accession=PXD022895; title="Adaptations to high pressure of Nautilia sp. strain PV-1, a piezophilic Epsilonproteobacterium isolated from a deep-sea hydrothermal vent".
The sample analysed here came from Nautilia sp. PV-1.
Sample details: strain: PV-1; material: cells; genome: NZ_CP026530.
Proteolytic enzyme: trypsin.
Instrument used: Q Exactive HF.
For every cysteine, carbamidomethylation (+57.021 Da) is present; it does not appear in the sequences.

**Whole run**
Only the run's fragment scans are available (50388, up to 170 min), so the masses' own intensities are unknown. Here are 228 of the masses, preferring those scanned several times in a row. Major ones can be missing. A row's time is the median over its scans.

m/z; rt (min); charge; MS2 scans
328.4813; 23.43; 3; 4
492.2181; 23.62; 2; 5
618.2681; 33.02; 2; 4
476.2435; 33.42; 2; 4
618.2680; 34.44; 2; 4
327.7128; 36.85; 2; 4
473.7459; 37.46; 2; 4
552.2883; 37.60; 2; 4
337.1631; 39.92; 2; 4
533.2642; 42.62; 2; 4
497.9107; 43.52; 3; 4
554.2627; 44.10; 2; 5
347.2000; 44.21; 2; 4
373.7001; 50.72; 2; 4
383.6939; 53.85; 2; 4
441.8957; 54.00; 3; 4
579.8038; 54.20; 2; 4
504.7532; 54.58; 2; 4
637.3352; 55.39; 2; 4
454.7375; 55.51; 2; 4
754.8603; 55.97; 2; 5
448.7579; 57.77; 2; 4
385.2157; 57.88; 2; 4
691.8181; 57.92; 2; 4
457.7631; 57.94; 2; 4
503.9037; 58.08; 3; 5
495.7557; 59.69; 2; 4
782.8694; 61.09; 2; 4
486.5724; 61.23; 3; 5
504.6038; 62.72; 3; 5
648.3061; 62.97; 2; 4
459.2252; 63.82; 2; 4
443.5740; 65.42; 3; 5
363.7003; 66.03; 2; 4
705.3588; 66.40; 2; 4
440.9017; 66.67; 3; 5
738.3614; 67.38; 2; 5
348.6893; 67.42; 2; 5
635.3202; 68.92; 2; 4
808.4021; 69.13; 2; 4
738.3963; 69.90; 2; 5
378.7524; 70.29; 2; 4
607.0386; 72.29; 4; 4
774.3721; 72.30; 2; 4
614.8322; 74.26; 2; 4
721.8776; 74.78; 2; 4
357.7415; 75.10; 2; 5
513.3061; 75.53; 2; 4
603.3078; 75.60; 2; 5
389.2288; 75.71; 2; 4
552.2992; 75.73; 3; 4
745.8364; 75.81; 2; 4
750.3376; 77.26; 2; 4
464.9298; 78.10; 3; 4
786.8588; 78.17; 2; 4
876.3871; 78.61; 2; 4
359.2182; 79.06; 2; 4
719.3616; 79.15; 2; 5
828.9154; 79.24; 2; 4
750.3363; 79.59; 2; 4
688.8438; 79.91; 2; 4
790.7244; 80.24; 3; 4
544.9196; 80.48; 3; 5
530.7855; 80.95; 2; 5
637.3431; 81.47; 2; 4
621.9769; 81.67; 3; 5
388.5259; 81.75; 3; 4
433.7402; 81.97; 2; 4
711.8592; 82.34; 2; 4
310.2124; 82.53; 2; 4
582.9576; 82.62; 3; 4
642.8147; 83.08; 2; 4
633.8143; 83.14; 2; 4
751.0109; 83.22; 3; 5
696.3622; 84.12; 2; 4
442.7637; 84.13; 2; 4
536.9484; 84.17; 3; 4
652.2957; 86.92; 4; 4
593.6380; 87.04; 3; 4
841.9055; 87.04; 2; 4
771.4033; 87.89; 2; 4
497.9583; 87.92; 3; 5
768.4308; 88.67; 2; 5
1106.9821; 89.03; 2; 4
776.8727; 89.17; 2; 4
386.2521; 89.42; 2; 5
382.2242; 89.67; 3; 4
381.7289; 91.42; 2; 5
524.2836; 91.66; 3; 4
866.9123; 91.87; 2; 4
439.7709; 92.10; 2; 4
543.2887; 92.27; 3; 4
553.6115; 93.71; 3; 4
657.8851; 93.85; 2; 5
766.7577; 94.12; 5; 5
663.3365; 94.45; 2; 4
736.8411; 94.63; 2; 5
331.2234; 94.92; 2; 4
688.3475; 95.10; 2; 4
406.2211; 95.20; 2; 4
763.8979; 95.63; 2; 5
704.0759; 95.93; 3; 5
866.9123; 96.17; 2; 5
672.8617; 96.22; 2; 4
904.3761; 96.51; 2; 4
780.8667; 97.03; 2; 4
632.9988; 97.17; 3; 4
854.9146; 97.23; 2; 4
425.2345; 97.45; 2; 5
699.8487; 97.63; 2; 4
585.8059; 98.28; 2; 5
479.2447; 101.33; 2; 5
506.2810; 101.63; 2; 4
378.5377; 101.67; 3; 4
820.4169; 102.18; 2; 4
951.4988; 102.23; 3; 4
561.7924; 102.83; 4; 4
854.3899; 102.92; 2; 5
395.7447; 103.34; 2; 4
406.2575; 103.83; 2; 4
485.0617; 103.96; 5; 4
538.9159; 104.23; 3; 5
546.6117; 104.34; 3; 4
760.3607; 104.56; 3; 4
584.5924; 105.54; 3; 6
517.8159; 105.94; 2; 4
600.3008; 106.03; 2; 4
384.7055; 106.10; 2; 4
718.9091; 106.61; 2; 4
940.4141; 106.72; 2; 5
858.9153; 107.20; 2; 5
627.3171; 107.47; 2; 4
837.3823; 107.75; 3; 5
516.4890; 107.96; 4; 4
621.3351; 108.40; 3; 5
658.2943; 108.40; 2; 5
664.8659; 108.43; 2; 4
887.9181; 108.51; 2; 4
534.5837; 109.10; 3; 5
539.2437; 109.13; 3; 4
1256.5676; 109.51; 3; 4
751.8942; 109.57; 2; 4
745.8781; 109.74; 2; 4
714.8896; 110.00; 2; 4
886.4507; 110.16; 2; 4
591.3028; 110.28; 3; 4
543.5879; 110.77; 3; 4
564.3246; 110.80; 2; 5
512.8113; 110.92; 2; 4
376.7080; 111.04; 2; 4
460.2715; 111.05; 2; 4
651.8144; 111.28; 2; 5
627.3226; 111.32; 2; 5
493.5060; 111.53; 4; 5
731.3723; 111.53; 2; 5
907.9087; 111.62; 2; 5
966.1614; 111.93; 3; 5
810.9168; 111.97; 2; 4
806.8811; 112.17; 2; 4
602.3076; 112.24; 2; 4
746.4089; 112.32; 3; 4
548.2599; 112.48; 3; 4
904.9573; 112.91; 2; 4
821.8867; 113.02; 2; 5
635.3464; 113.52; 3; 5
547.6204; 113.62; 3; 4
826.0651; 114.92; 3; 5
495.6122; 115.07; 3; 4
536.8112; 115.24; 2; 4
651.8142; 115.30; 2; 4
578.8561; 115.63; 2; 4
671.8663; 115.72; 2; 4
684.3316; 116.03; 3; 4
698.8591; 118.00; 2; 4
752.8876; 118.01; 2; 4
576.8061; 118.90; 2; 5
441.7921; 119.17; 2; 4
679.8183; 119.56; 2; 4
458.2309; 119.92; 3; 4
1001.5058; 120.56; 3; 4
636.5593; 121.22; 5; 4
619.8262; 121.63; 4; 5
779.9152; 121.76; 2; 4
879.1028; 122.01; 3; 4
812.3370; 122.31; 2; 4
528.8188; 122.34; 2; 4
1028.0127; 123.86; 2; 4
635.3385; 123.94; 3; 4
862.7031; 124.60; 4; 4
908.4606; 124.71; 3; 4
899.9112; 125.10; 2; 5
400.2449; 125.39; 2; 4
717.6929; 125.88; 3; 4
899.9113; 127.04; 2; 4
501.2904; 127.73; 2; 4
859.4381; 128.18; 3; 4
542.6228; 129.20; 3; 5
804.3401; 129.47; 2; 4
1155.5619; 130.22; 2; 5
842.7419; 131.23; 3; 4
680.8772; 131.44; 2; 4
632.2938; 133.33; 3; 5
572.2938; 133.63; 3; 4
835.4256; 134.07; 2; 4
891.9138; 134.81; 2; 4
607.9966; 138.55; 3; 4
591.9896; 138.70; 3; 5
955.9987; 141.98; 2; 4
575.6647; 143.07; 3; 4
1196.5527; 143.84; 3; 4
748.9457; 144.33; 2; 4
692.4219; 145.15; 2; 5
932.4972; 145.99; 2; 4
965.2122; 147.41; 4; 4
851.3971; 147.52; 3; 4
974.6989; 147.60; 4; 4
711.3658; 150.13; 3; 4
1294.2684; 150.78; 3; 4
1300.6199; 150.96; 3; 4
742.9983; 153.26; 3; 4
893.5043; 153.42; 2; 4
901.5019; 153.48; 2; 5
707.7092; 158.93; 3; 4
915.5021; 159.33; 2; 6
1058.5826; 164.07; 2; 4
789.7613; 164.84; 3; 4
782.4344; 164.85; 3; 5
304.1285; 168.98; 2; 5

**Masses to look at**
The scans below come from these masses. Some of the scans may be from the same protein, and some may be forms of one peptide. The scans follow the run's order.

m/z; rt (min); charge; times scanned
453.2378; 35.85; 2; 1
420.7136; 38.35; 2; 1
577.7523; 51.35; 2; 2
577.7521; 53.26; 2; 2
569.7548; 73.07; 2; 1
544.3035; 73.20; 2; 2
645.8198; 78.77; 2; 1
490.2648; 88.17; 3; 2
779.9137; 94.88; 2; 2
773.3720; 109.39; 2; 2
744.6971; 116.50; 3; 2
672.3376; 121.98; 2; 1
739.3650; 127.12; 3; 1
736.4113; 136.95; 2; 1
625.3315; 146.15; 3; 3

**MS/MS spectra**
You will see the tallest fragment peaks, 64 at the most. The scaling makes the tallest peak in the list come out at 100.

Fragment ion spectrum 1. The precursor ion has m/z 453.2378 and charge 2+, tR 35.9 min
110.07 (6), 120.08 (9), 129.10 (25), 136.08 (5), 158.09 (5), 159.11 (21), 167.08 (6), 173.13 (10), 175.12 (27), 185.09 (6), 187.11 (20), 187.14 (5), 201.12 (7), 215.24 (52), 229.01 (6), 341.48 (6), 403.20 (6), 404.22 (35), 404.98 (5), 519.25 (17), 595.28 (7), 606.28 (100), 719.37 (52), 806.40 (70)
Identified fragments: y1+ (175.12), y3+ (404.22), y4+ (519.25), y5+ (606.28), y7+ (806.40), b2+ (201.12), y1-NH3+ (158.09), a2+ (173.13), int VS-CO (159.11), int VS (187.11)
Best match: VTVSDTQR
Est. probability: 99%

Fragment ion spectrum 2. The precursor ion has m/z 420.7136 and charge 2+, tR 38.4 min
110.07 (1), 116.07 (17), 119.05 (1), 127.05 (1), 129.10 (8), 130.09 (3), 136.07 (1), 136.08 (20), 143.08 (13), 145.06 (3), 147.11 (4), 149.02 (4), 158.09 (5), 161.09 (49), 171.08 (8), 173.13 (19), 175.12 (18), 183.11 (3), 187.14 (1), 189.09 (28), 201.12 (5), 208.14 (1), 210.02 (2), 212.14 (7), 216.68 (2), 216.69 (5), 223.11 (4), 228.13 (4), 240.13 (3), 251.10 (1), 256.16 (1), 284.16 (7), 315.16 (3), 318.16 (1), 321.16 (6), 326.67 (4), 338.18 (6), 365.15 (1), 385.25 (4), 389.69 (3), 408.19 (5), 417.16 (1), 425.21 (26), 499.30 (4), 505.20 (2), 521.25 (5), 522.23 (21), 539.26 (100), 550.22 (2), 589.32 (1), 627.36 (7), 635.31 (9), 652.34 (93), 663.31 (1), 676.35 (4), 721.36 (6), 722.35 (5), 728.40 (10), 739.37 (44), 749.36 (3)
Identified fragments: y1+ (175.12), y2+ (338.18), y3+ (425.21), y4+ (539.26), y5+ (652.34), y5++ (326.67), y6+ (739.37), b2+ (189.09), y1-NH3+ (158.09), y2-NH3+ (321.16), y3-NH3+ (408.19), y4-H2O+ (521.25), y4-NH3+ (522.23), y5-NH3+ (635.31), y5-NH3++ (318.16), y6-H2O+ (721.36), y6-NH3+ (722.35), b2-H2O+ (171.08), b3-H2O+ (284.16), a2+ (161.09), int SL-CO (173.13), int SL-H2O (183.11), int SL (201.12), int SY-CO (223.11), int LN (228.13), int SY (251.10), int SLN (315.16), int NSY (365.15), Imm-Y (136.08)
Best match: TSLNSYR
Est. probability: 99%

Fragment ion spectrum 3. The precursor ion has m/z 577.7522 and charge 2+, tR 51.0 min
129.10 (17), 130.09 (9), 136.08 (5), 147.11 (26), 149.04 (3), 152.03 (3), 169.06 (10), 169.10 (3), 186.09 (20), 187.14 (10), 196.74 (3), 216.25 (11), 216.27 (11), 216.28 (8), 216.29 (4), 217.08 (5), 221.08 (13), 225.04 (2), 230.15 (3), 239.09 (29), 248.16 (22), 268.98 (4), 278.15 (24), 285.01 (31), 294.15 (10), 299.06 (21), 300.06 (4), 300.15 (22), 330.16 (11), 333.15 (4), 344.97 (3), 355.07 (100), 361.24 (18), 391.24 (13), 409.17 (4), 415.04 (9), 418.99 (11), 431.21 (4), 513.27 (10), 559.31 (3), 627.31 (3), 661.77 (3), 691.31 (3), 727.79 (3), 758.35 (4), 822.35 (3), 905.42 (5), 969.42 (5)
Identified fragments: y1+ (147.11), y2+ (294.15), y3+ (409.17), y6+ (691.31), y7+ (822.35), y8+ (969.42), b2+ (186.09), b3+ (333.15), y1-H2O+ (129.10), y1-NH3+ (130.09), y2-CH4SO+ (230.15), y5-CH4SO+ (513.27), y6-CH4SO+ (627.31), y7-CH4SO+ (758.35), y8-CH4SO+ (905.42), b2-NH3+ (169.06)
Best match: GQFMNPADM(ox)K
Est. probability: 98%

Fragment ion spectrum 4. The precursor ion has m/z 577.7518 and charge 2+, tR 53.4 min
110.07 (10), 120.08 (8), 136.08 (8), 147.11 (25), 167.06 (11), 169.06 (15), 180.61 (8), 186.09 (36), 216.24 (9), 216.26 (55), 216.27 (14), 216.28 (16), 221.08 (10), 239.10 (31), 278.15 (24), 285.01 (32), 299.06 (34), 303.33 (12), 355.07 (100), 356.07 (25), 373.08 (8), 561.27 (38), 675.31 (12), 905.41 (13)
Identified fragments: y1+ (147.11), y2+ (278.15), y5+ (561.27), y6+ (675.31), b2+ (186.09), y8-CH4SO+ (905.41), b2-NH3+ (169.06), Imm-F (120.08)
Best match: GQFM(ox)NPADMK
Est. probability: 99%

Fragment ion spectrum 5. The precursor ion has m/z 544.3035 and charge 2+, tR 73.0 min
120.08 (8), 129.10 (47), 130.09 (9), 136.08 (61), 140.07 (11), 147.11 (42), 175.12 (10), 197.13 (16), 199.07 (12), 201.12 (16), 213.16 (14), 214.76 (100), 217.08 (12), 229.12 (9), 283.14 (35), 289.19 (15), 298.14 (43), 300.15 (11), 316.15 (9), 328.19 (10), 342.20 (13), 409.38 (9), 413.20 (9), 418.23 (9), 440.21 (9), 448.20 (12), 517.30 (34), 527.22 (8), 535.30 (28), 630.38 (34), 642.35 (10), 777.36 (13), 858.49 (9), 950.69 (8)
Identified fragments: y1+ (147.11), y3+ (289.19), y4+ (418.23), y5+ (517.30), y6+ (630.38), y8+ (858.49), y1-H2O+ (129.10), y1-NH3+ (130.09), y2-NH3+ (201.12), b4-H2O+ (440.21), p-H2O++ (535.30), int VEA (300.15), int DLL (342.20)
Best match: QTDLLVEAAK
Est. probability: 99%

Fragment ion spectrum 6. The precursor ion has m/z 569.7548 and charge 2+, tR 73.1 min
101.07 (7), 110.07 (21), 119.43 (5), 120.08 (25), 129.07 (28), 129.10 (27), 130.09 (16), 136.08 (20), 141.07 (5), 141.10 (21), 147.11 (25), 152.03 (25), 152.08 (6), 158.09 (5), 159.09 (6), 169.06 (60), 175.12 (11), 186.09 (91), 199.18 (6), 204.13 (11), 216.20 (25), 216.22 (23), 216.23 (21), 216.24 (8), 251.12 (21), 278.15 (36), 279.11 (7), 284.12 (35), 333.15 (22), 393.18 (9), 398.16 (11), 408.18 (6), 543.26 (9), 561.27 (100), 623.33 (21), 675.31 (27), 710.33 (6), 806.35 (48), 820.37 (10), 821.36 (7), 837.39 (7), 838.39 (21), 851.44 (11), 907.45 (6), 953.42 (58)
Compared with scan 4, this peptide measures about 15.99 Da lighter. Recurring here: that scan's b2+, y1+, y2+, y5+ and y6+.
Identified fragments: y1+ (147.11), y2+ (278.15), y3+ (393.18), y5+ (561.27), y6+ (675.31), y7+ (806.35), y8+ (953.42), b2+ (186.09), b3+ (333.15), y1-H2O+ (129.10), y1-NH3+ (130.09), y5-H2O+ (543.26), b2-NH3+ (169.06), a2+ (158.09), int FM-CO (251.12), int FM (279.11), int PAD (284.12), int NPAD (398.16), Imm-Q (101.07), Imm-F (120.08)
Best match: GQFMNPADMK
Est. probability: 99%

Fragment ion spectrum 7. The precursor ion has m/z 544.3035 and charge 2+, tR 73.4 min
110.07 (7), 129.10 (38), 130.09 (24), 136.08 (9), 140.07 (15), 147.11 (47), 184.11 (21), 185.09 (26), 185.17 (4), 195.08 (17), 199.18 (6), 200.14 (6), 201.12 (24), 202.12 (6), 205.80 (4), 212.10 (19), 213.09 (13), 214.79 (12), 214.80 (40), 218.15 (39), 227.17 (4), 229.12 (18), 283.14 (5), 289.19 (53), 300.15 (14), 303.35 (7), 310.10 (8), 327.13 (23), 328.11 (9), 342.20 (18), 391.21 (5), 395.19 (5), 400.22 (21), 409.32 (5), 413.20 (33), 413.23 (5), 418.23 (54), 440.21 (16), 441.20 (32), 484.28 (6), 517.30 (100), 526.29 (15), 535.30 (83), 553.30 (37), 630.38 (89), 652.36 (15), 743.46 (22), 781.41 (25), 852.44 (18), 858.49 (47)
Same precursor as scan 5 and at about the same time. Shared peaks include that scan's y1+, y3+, y4+, y5+, y6+ and y8+.
Identified fragments: y1+ (147.11), y2+ (218.15), y3+ (289.19), y4+ (418.23), y5+ (517.30), y6+ (630.38), y7+ (743.46), y8+ (858.49), y1-H2O+ (129.10), y1-NH3+ (130.09), y2-H2O+ (200.14), y2-NH3+ (201.12), y4-H2O+ (400.22), b2-H2O+ (212.10), b2-NH3+ (213.09), b3-H2O+ (327.13), b3-NH3+ (328.11), b4-H2O+ (440.21), b4-NH3+ (441.20), b5-H2O+ (553.30), b6-H2O+ (652.36), b7-H2O+ (781.41), b8-H2O+ (852.44), a2+ (202.12), p-H2O++ (535.30), int LL-CO (199.18), int LL (227.17), int DL (229.12), int VEA (300.15), int DLL (342.20)
Best match: QTDLLVEAAK
Est. probability: 99%

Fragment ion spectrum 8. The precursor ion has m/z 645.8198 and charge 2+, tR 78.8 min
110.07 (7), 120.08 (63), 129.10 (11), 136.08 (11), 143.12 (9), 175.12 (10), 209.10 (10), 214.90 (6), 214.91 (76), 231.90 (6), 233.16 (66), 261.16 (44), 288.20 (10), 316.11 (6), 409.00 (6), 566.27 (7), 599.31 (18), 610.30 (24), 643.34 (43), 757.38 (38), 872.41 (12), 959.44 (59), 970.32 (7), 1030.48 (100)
Identified fragments: y1+ (175.12), y2+ (288.20), y5+ (643.34), y6+ (757.38), y7+ (872.41), y8+ (959.44), y9+ (1030.48), b2+ (261.16), a2+ (233.16), Imm-F (120.08)
Best match: LFASDNPEELR
Est. probability: 99%

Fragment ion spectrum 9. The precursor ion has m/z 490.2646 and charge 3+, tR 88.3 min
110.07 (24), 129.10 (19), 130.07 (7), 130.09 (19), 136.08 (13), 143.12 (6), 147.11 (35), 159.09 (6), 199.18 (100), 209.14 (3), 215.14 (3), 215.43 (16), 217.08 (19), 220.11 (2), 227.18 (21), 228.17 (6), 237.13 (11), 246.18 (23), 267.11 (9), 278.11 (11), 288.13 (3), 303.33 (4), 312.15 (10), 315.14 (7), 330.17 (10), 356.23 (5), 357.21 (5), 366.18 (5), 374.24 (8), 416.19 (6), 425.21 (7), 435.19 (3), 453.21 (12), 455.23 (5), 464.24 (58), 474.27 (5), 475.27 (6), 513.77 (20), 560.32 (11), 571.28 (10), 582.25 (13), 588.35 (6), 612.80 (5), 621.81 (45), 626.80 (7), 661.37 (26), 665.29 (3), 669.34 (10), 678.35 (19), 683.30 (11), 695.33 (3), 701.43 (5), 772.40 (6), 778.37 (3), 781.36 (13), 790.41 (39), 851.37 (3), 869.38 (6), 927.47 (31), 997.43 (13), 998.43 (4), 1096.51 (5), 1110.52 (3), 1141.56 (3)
Identified fragments: y1+ (147.11), y2+ (246.18), y3+ (374.24), y4+ (560.32), y5+ (661.37), y6+ (790.41), y7+ (927.47), y7++ (464.24), y8++ (513.77), y9+ (1141.56), y9++ (571.28), y10++ (621.81), y11++ (678.35), b2+ (227.18), b8++ (455.23), y1-H2O+ (129.10), y1-NH3+ (130.09), y2-H2O+ (228.17), y3-H2O+ (356.23), y3-NH3+ (357.21), y6-H2O+ (772.40), y10-H2O++ (612.80), y11-H2O++ (669.34), a2+ (199.18), int VH-CO (209.14), int LT (215.14), int TD (217.08), int VH (237.13), int HE (267.11), int TW (288.13), int LTD-H2O (312.15), int WQ (315.14), int LTD (330.17), int VHE (366.18), int TWQ (416.19), int TDVH (453.21), Imm-H (110.07), Imm-W (159.09)
Best match: LLTDVHETWQVK
Est. probability: 99%

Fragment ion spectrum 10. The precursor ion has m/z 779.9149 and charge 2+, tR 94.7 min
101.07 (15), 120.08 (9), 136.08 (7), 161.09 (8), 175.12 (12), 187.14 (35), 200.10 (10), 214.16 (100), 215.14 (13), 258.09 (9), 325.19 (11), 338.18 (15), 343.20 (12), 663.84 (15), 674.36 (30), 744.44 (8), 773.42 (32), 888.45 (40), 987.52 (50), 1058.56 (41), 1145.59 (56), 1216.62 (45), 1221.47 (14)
Identified fragments: y1+ (175.12), y6+ (674.36), y7+ (773.42), y8+ (888.45), y9+ (987.52), y10+ (1058.56), y12+ (1216.62), b2+ (215.14), b3+ (343.20), y13-H2O++ (663.84), b3-H2O+ (325.19), a2+ (187.14), Imm-Q (101.07)
Best match: TLQSAAVDVSNALNR
Est. probability: 98%

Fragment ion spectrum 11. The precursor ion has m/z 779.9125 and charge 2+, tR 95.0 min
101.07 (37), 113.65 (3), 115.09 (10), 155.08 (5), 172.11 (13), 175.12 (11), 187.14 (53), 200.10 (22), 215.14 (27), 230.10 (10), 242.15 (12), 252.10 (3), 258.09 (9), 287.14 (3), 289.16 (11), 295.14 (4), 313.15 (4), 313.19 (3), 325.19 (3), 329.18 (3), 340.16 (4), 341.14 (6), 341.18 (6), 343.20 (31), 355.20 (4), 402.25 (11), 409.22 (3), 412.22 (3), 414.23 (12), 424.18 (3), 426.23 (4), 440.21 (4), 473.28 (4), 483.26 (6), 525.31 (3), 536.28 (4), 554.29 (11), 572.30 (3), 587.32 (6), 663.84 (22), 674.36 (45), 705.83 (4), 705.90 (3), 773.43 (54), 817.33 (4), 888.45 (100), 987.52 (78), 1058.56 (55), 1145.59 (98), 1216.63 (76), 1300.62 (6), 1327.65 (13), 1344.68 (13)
Same precursor as scan 10 and at about the same time. Shared peaks include that scan's b3+, y1+, y6+, y7+, y8+, y9+, y10+ and y12+.
Identified fragments: y1+ (175.12), y2+ (289.16), y3+ (402.25), y4+ (473.28), y5+ (587.32), y6+ (674.36), y7+ (773.43), y8+ (888.45), y9+ (987.52), y10+ (1058.56), y12+ (1216.63), y13+ (1344.68), b2+ (215.14), b3+ (343.20), b6+ (572.30), y13-NH3+ (1327.65), y13-H2O++ (663.84), b3-H2O+ (325.19), b4-H2O+ (412.22), b5-H2O+ (483.26), b6-H2O+ (554.29), a2+ (187.14), int LQ (242.15), int QSA (287.14), int LQS (329.18), Imm-Q (101.07)
Best match: TLQSAAVDVSNALNR
Est. probability: 90%
Competing matches: TLQASAVDVSNALNR (10%)

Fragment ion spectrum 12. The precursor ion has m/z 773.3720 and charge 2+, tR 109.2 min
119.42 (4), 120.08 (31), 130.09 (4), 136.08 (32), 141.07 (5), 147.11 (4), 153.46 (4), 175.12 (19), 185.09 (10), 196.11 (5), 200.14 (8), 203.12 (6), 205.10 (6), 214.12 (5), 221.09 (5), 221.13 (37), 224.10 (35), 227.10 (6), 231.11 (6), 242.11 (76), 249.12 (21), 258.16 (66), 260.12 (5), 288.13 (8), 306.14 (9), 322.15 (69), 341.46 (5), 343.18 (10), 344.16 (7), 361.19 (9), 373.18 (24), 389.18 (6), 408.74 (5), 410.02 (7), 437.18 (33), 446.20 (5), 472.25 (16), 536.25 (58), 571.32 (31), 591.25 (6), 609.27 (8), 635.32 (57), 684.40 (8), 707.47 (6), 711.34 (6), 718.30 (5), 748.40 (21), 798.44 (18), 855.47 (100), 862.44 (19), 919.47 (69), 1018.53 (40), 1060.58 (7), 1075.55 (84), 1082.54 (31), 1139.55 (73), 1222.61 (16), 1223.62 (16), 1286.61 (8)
Identified fragments: y1+ (175.12), y2+ (322.15), y3+ (437.18), y4+ (536.25), y5+ (635.32), y6+ (748.40), y7+ (862.44), y8+ (919.47), y9+ (1082.54), y10+ (1139.55), y11+ (1286.61), b3+ (260.12), y2-CH4SO+ (258.16), y3-CH4SO+ (373.18), y4-CH4SO+ (472.25), y5-CH4SO+ (571.32), y6-CH4SO+ (684.40), y7-CH4SO+ (798.44), y8-CH4SO+ (855.47), y9-CH4SO+ (1018.53), y10-CH4SO+ (1075.55), y11-CH4SO+ (1222.61), b2-H2O+ (141.07), b3-H2O+ (242.11), b4-H2O+ (389.18), b5-H2O+ (446.20), b6-H2O+ (609.27), int FG (205.10), int GY (221.09), int TF-CO (221.13), int TF-H2O (231.11), int TF (249.12), int TFG-H2O (288.13), int TFG (306.14), Imm-F (120.08), Imm-Y (136.08), y11-CH4SO+ iso1 (1223.62)
Best match: GTTFGYGNLVVDM(ox)R
Est. probability: 99%

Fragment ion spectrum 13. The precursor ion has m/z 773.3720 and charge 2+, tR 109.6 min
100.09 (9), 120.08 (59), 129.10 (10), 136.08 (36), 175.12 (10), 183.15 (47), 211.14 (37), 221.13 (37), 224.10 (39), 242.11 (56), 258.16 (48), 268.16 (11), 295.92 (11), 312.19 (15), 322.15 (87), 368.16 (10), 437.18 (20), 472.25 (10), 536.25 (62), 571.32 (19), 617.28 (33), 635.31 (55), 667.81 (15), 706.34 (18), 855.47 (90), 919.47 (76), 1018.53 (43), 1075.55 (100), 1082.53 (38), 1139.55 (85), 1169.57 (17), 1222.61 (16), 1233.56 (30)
Same precursor as scan 12 and at about the same time. Shared peaks include scan 12's y1+, y2+, y3+, y4+, y5+, y8+, y9+ and y10+.
Identified fragments: y1+ (175.12), y2+ (322.15), y3+ (437.18), y4+ (536.25), y5+ (635.31), y8+ (919.47), y9+ (1082.53), y10+ (1139.55), y2-CH4SO+ (258.16), y4-CH4SO+ (472.25), y5-CH4SO+ (571.32), y8-CH4SO+ (855.47), y9-CH4SO+ (1018.53), y10-CH4SO+ (1075.55), b3-H2O+ (242.11), int FGY (368.16), Imm-F (120.08), Imm-Y (136.08)
Best match: GTTFGYGNLVVDM(ox)R
Est. probability: 99%

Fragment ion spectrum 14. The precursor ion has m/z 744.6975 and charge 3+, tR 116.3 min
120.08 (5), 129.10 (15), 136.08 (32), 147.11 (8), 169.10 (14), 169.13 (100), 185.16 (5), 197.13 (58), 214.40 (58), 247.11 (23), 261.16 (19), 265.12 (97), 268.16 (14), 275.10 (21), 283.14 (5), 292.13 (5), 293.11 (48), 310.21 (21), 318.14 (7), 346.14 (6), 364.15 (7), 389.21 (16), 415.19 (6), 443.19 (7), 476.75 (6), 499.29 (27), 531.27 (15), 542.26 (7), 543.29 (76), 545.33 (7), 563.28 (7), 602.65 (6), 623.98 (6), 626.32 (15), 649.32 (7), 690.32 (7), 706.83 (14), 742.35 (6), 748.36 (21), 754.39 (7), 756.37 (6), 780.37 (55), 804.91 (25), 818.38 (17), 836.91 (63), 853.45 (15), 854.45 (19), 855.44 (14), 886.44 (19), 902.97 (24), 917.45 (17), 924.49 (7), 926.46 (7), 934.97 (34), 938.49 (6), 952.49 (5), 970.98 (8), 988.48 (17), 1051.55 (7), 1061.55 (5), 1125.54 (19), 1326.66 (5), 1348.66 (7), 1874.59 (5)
Identified fragments: y1+ (147.11), y3+ (261.16), y5+ (389.21), y7+ (543.29), y8+ (690.32), y9+ (818.38), y10+ (917.45), y11+ (988.48), y12+ (1125.54), y12++ (563.28), y14++ (649.32), y15++ (706.83), y16++ (780.37), y17++ (836.91), y18++ (886.44), y19++ (934.97), b2+ (293.11), b3+ (364.15), y1-H2O+ (129.10), y8-CH4SO+ (626.32), y9-CH4SO+ (754.39), y10-CH4SO+ (853.45), y11-CH4SO+ (924.49), y12-CH4SO+ (1061.55), y12-CH4SO++ (531.27), y15-CH4SO+ (1348.66), y16-CH4SO++ (748.36), y17-CH4SO++ (804.91), y18-CH4SO++ (854.45), y19-CH4SO++ (902.97), y19-NH3++ (926.46), b2-H2O+ (275.10), b3-H2O+ (346.14), b4-H2O+ (443.19), b5-H2O+ (542.26), a2+ (265.12), int AP (169.10), int PV-CO (169.13), int PV (197.13), int APV (268.16), int PGGA (283.14), int PVI (310.21), Imm-F (120.08), Imm-Y (136.08)
Best match: EYAPVIFDATHAVQM(ox)PGGAGGK
Est. probability: 99%

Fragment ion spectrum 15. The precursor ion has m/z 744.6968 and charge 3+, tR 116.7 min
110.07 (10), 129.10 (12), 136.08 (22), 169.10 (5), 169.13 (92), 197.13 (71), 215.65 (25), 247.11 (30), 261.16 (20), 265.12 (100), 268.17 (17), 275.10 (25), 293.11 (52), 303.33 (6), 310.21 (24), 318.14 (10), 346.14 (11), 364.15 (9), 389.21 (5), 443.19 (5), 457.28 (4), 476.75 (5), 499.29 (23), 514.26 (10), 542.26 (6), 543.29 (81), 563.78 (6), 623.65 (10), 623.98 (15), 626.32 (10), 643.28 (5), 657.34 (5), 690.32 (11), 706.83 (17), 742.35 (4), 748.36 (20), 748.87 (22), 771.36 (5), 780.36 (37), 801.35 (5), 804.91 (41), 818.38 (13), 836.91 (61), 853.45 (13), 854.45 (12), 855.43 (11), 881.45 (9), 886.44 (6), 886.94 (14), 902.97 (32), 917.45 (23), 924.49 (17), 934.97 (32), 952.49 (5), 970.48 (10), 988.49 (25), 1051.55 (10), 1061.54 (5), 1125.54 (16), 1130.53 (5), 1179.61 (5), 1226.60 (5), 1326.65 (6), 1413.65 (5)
The same precursor as scan 14 and at about the same time. Shared peaks include that scan's y10+, y11+, y12+, y15++, y16++, y17++, y18++ and y19++.
Identified fragments: y3+ (261.16), y5+ (389.21), y7+ (543.29), y8+ (690.32), y9+ (818.38), y10+ (917.45), y11+ (988.49), y12+ (1125.54), y13+ (1226.60), y15++ (706.83), y16++ (780.36), y17++ (836.91), y18++ (886.44), y19++ (934.97), y19+++ (623.65), y20++ (970.48), b2+ (293.11), b3+ (364.15), y1-H2O+ (129.10), y8-CH4SO+ (626.32), y9-NH3+ (801.35), y10-CH4SO+ (853.45), y11-CH4SO+ (924.49), y16-CH4SO++ (748.36), y16-H2O++ (771.36), y17-CH4SO++ (804.91), y18-CH4SO++ (854.45), y19-CH4SO++ (902.97), b2-H2O+ (275.10), b3-H2O+ (346.14), b4-H2O+ (443.19), b5-H2O+ (542.26), a2+ (265.12), int AP (169.10), int PV-CO (169.13), int PV (197.13), int APV (268.17), int PVI (310.21), int PVIF (457.28), Imm-H (110.07), Imm-Y (136.08), y19+++ iso1 (623.98), y16-CH4SO++ iso1 (748.87)
Best match: EYAPVIFDATHAVQM(ox)PGGAGGK
Est. probability: 99%

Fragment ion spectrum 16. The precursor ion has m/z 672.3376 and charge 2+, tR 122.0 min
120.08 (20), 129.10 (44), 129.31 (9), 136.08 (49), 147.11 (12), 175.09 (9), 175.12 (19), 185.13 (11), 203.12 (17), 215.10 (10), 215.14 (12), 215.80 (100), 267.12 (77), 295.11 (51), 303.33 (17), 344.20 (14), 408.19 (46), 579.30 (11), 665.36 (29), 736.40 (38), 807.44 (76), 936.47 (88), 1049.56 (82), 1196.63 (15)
Identified fragments: y1+ (175.12), y5+ (665.36), y6+ (736.40), y7+ (807.44), y8+ (936.47), y9+ (1049.56), y10+ (1196.63), b2+ (295.11), b3+ (408.19), b3-CH4SO+ (344.20), a2+ (267.12), Imm-F (120.08), Imm-Y (136.08)
Best match: M(ox)FLEAAYEVVR
Est. probability: 99%

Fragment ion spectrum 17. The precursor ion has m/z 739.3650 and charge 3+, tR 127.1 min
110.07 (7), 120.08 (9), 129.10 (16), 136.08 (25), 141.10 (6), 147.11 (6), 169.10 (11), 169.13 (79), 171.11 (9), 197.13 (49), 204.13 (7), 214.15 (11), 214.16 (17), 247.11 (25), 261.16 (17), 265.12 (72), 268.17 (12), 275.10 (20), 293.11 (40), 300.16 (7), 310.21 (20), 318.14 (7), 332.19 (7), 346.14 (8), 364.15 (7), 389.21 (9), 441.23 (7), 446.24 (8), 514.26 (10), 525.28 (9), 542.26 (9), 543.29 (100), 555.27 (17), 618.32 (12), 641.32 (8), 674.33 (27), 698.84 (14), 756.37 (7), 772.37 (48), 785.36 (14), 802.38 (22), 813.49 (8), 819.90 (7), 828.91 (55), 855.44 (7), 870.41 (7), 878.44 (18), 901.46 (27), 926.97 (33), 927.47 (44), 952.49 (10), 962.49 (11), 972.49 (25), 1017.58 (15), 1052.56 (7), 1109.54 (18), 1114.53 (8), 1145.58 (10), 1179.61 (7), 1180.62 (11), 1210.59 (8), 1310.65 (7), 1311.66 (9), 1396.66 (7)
Against scan 15, the neutral mass is about 16.00 Da lighter. Shared peaks include that scan's b2+, b3+, y3+, y5+ and y7+. Moved by the same mass: that scan's y8+ to 674.33, y9+ to 802.38, y10+ to 901.46, y11+ to 972.49, y12+ to 1109.54.
Identified fragments: y1+ (147.11), y2+ (204.13), y3+ (261.16), y4+ (332.19), y5+ (389.21), y6+ (446.24), y7+ (543.29), y8+ (674.33), y9+ (802.38), y10+ (901.46), y11+ (972.49), y12+ (1109.54), y12++ (555.27), y13+ (1210.59), y14++ (641.32), y15+ (1396.66), y15++ (698.84), y16++ (772.37), y17++ (828.91), y18++ (878.44), y19++ (926.97), y19+++ (618.32), y20++ (962.49), b2+ (293.11), b3+ (364.15), y1-H2O+ (129.10), y9-NH3+ (785.36), y17-H2O++ (819.90), b2-H2O+ (275.10), b3-H2O+ (346.14), b5-H2O+ (542.26), a2+ (265.12), int AP-CO (141.10), int AP (169.10), int PV-CO (169.13), int AV (171.11), int PV (197.13), int APV (268.17), int PVI (310.21), Imm-H (110.07), Imm-F (120.08), Imm-Y (136.08), y19++ iso1 (927.47)
Best match: EYAPVIFDATHAVQMPGGAGGK
Est. probability: 99%

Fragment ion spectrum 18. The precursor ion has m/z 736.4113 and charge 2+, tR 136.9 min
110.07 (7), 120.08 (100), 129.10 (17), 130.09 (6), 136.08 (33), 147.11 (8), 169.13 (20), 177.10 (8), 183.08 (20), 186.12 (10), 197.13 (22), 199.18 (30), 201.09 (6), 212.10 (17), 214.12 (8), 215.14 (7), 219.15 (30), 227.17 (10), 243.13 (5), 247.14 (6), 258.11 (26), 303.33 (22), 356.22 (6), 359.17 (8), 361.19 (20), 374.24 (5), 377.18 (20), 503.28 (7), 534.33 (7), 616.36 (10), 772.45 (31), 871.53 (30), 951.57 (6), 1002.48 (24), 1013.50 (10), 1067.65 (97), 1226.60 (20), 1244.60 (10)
Identified fragments: y1+ (147.11), y4+ (374.24), y5+ (503.28), y6+ (616.36), y8+ (772.45), y9+ (871.53), y11+ (1067.65), y11++ (534.33), b2+ (201.09), b3+ (258.11), y1-H2O+ (129.10), y1-NH3+ (130.09), b2-H2O+ (183.08), int PV-CO (169.13), int PV (197.13), int IE-CO (215.14), int IE (243.13), Imm-F (120.08)
Best match: EAGFPVVGVIEAGVK
Est. probability: 99%

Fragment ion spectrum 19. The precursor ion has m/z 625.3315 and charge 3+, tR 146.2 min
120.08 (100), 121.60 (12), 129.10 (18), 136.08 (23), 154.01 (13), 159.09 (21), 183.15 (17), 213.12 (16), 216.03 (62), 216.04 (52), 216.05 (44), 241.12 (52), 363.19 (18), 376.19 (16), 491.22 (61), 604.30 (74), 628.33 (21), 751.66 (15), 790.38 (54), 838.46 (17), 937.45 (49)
Identified fragments: -
Best match: none found

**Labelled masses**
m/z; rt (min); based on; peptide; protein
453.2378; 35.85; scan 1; VTVSDTQR; RND transporter, Hydrophobe/Amphiphile Efflux-1 (HAE1) and Heavy Metal Efflux (HME) families, permease protein (B9L845)
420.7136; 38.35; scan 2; TSLNSYR; kdsA
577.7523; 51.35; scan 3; GQFMNPADM(ox)K; kdsA
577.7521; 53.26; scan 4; GQFM(ox)NPADMK; kdsA
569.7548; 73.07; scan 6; GQFMNPADMK; kdsA
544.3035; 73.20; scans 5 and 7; QTDLLVEAAK; kdsA
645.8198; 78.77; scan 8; LFASDNPEELR; murI
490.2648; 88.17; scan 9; LLTDVHETWQVK; kdsA
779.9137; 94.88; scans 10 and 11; TLQSAAVDVSNALNR; RND transporter, Hydrophobe/Amphiphile Efflux-1 (HAE1) and Heavy Metal Efflux (HME) families, permease protein (B9L845)
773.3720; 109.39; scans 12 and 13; GTTFGYGNLVVDM(ox)R; kdsA
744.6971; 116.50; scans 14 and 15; EYAPVIFDATHAVQM(ox)PGGAGGK; kdsA
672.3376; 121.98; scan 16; M(ox)FLEAAYEVVR; Invasion antigen B (B9L7N7)
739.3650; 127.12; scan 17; EYAPVIFDATHAVQMPGGAGGK; kdsA
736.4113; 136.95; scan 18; EAGFPVVGVIEAGVK; murI
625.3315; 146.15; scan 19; no label; -

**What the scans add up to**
- Scans 1, 10 and 11: 2 peptides of RND transporter, Hydrophobe/Amphiphile Efflux-1 (HAE1) and Heavy Metal Efflux (HME) families, permease protein (NAMH_0380, B9L845, Nautilia profundicola). These scans cover residues 98-112 and 310-317 of its 1023 residues.
- Scans 2, 3, 4, 5, 6, 7, 9, 12, 13, 14, 15 and 17: 6 peptides of 2-dehydro-3-deoxyphosphooctonate aldolase (kdsA, B9L728, Nautilia profundicola). These scans cover residues 44-50, 72-83, 101-110, 120-129, 160-173 and 180-201 of its 261 residues.
- Scans 8 and 18: 2 peptides of Glutamate racemase (murI, B9L8I2, Nautilia profundicola). These scans cover residues 85-99 and 226-236 of its 245 residues.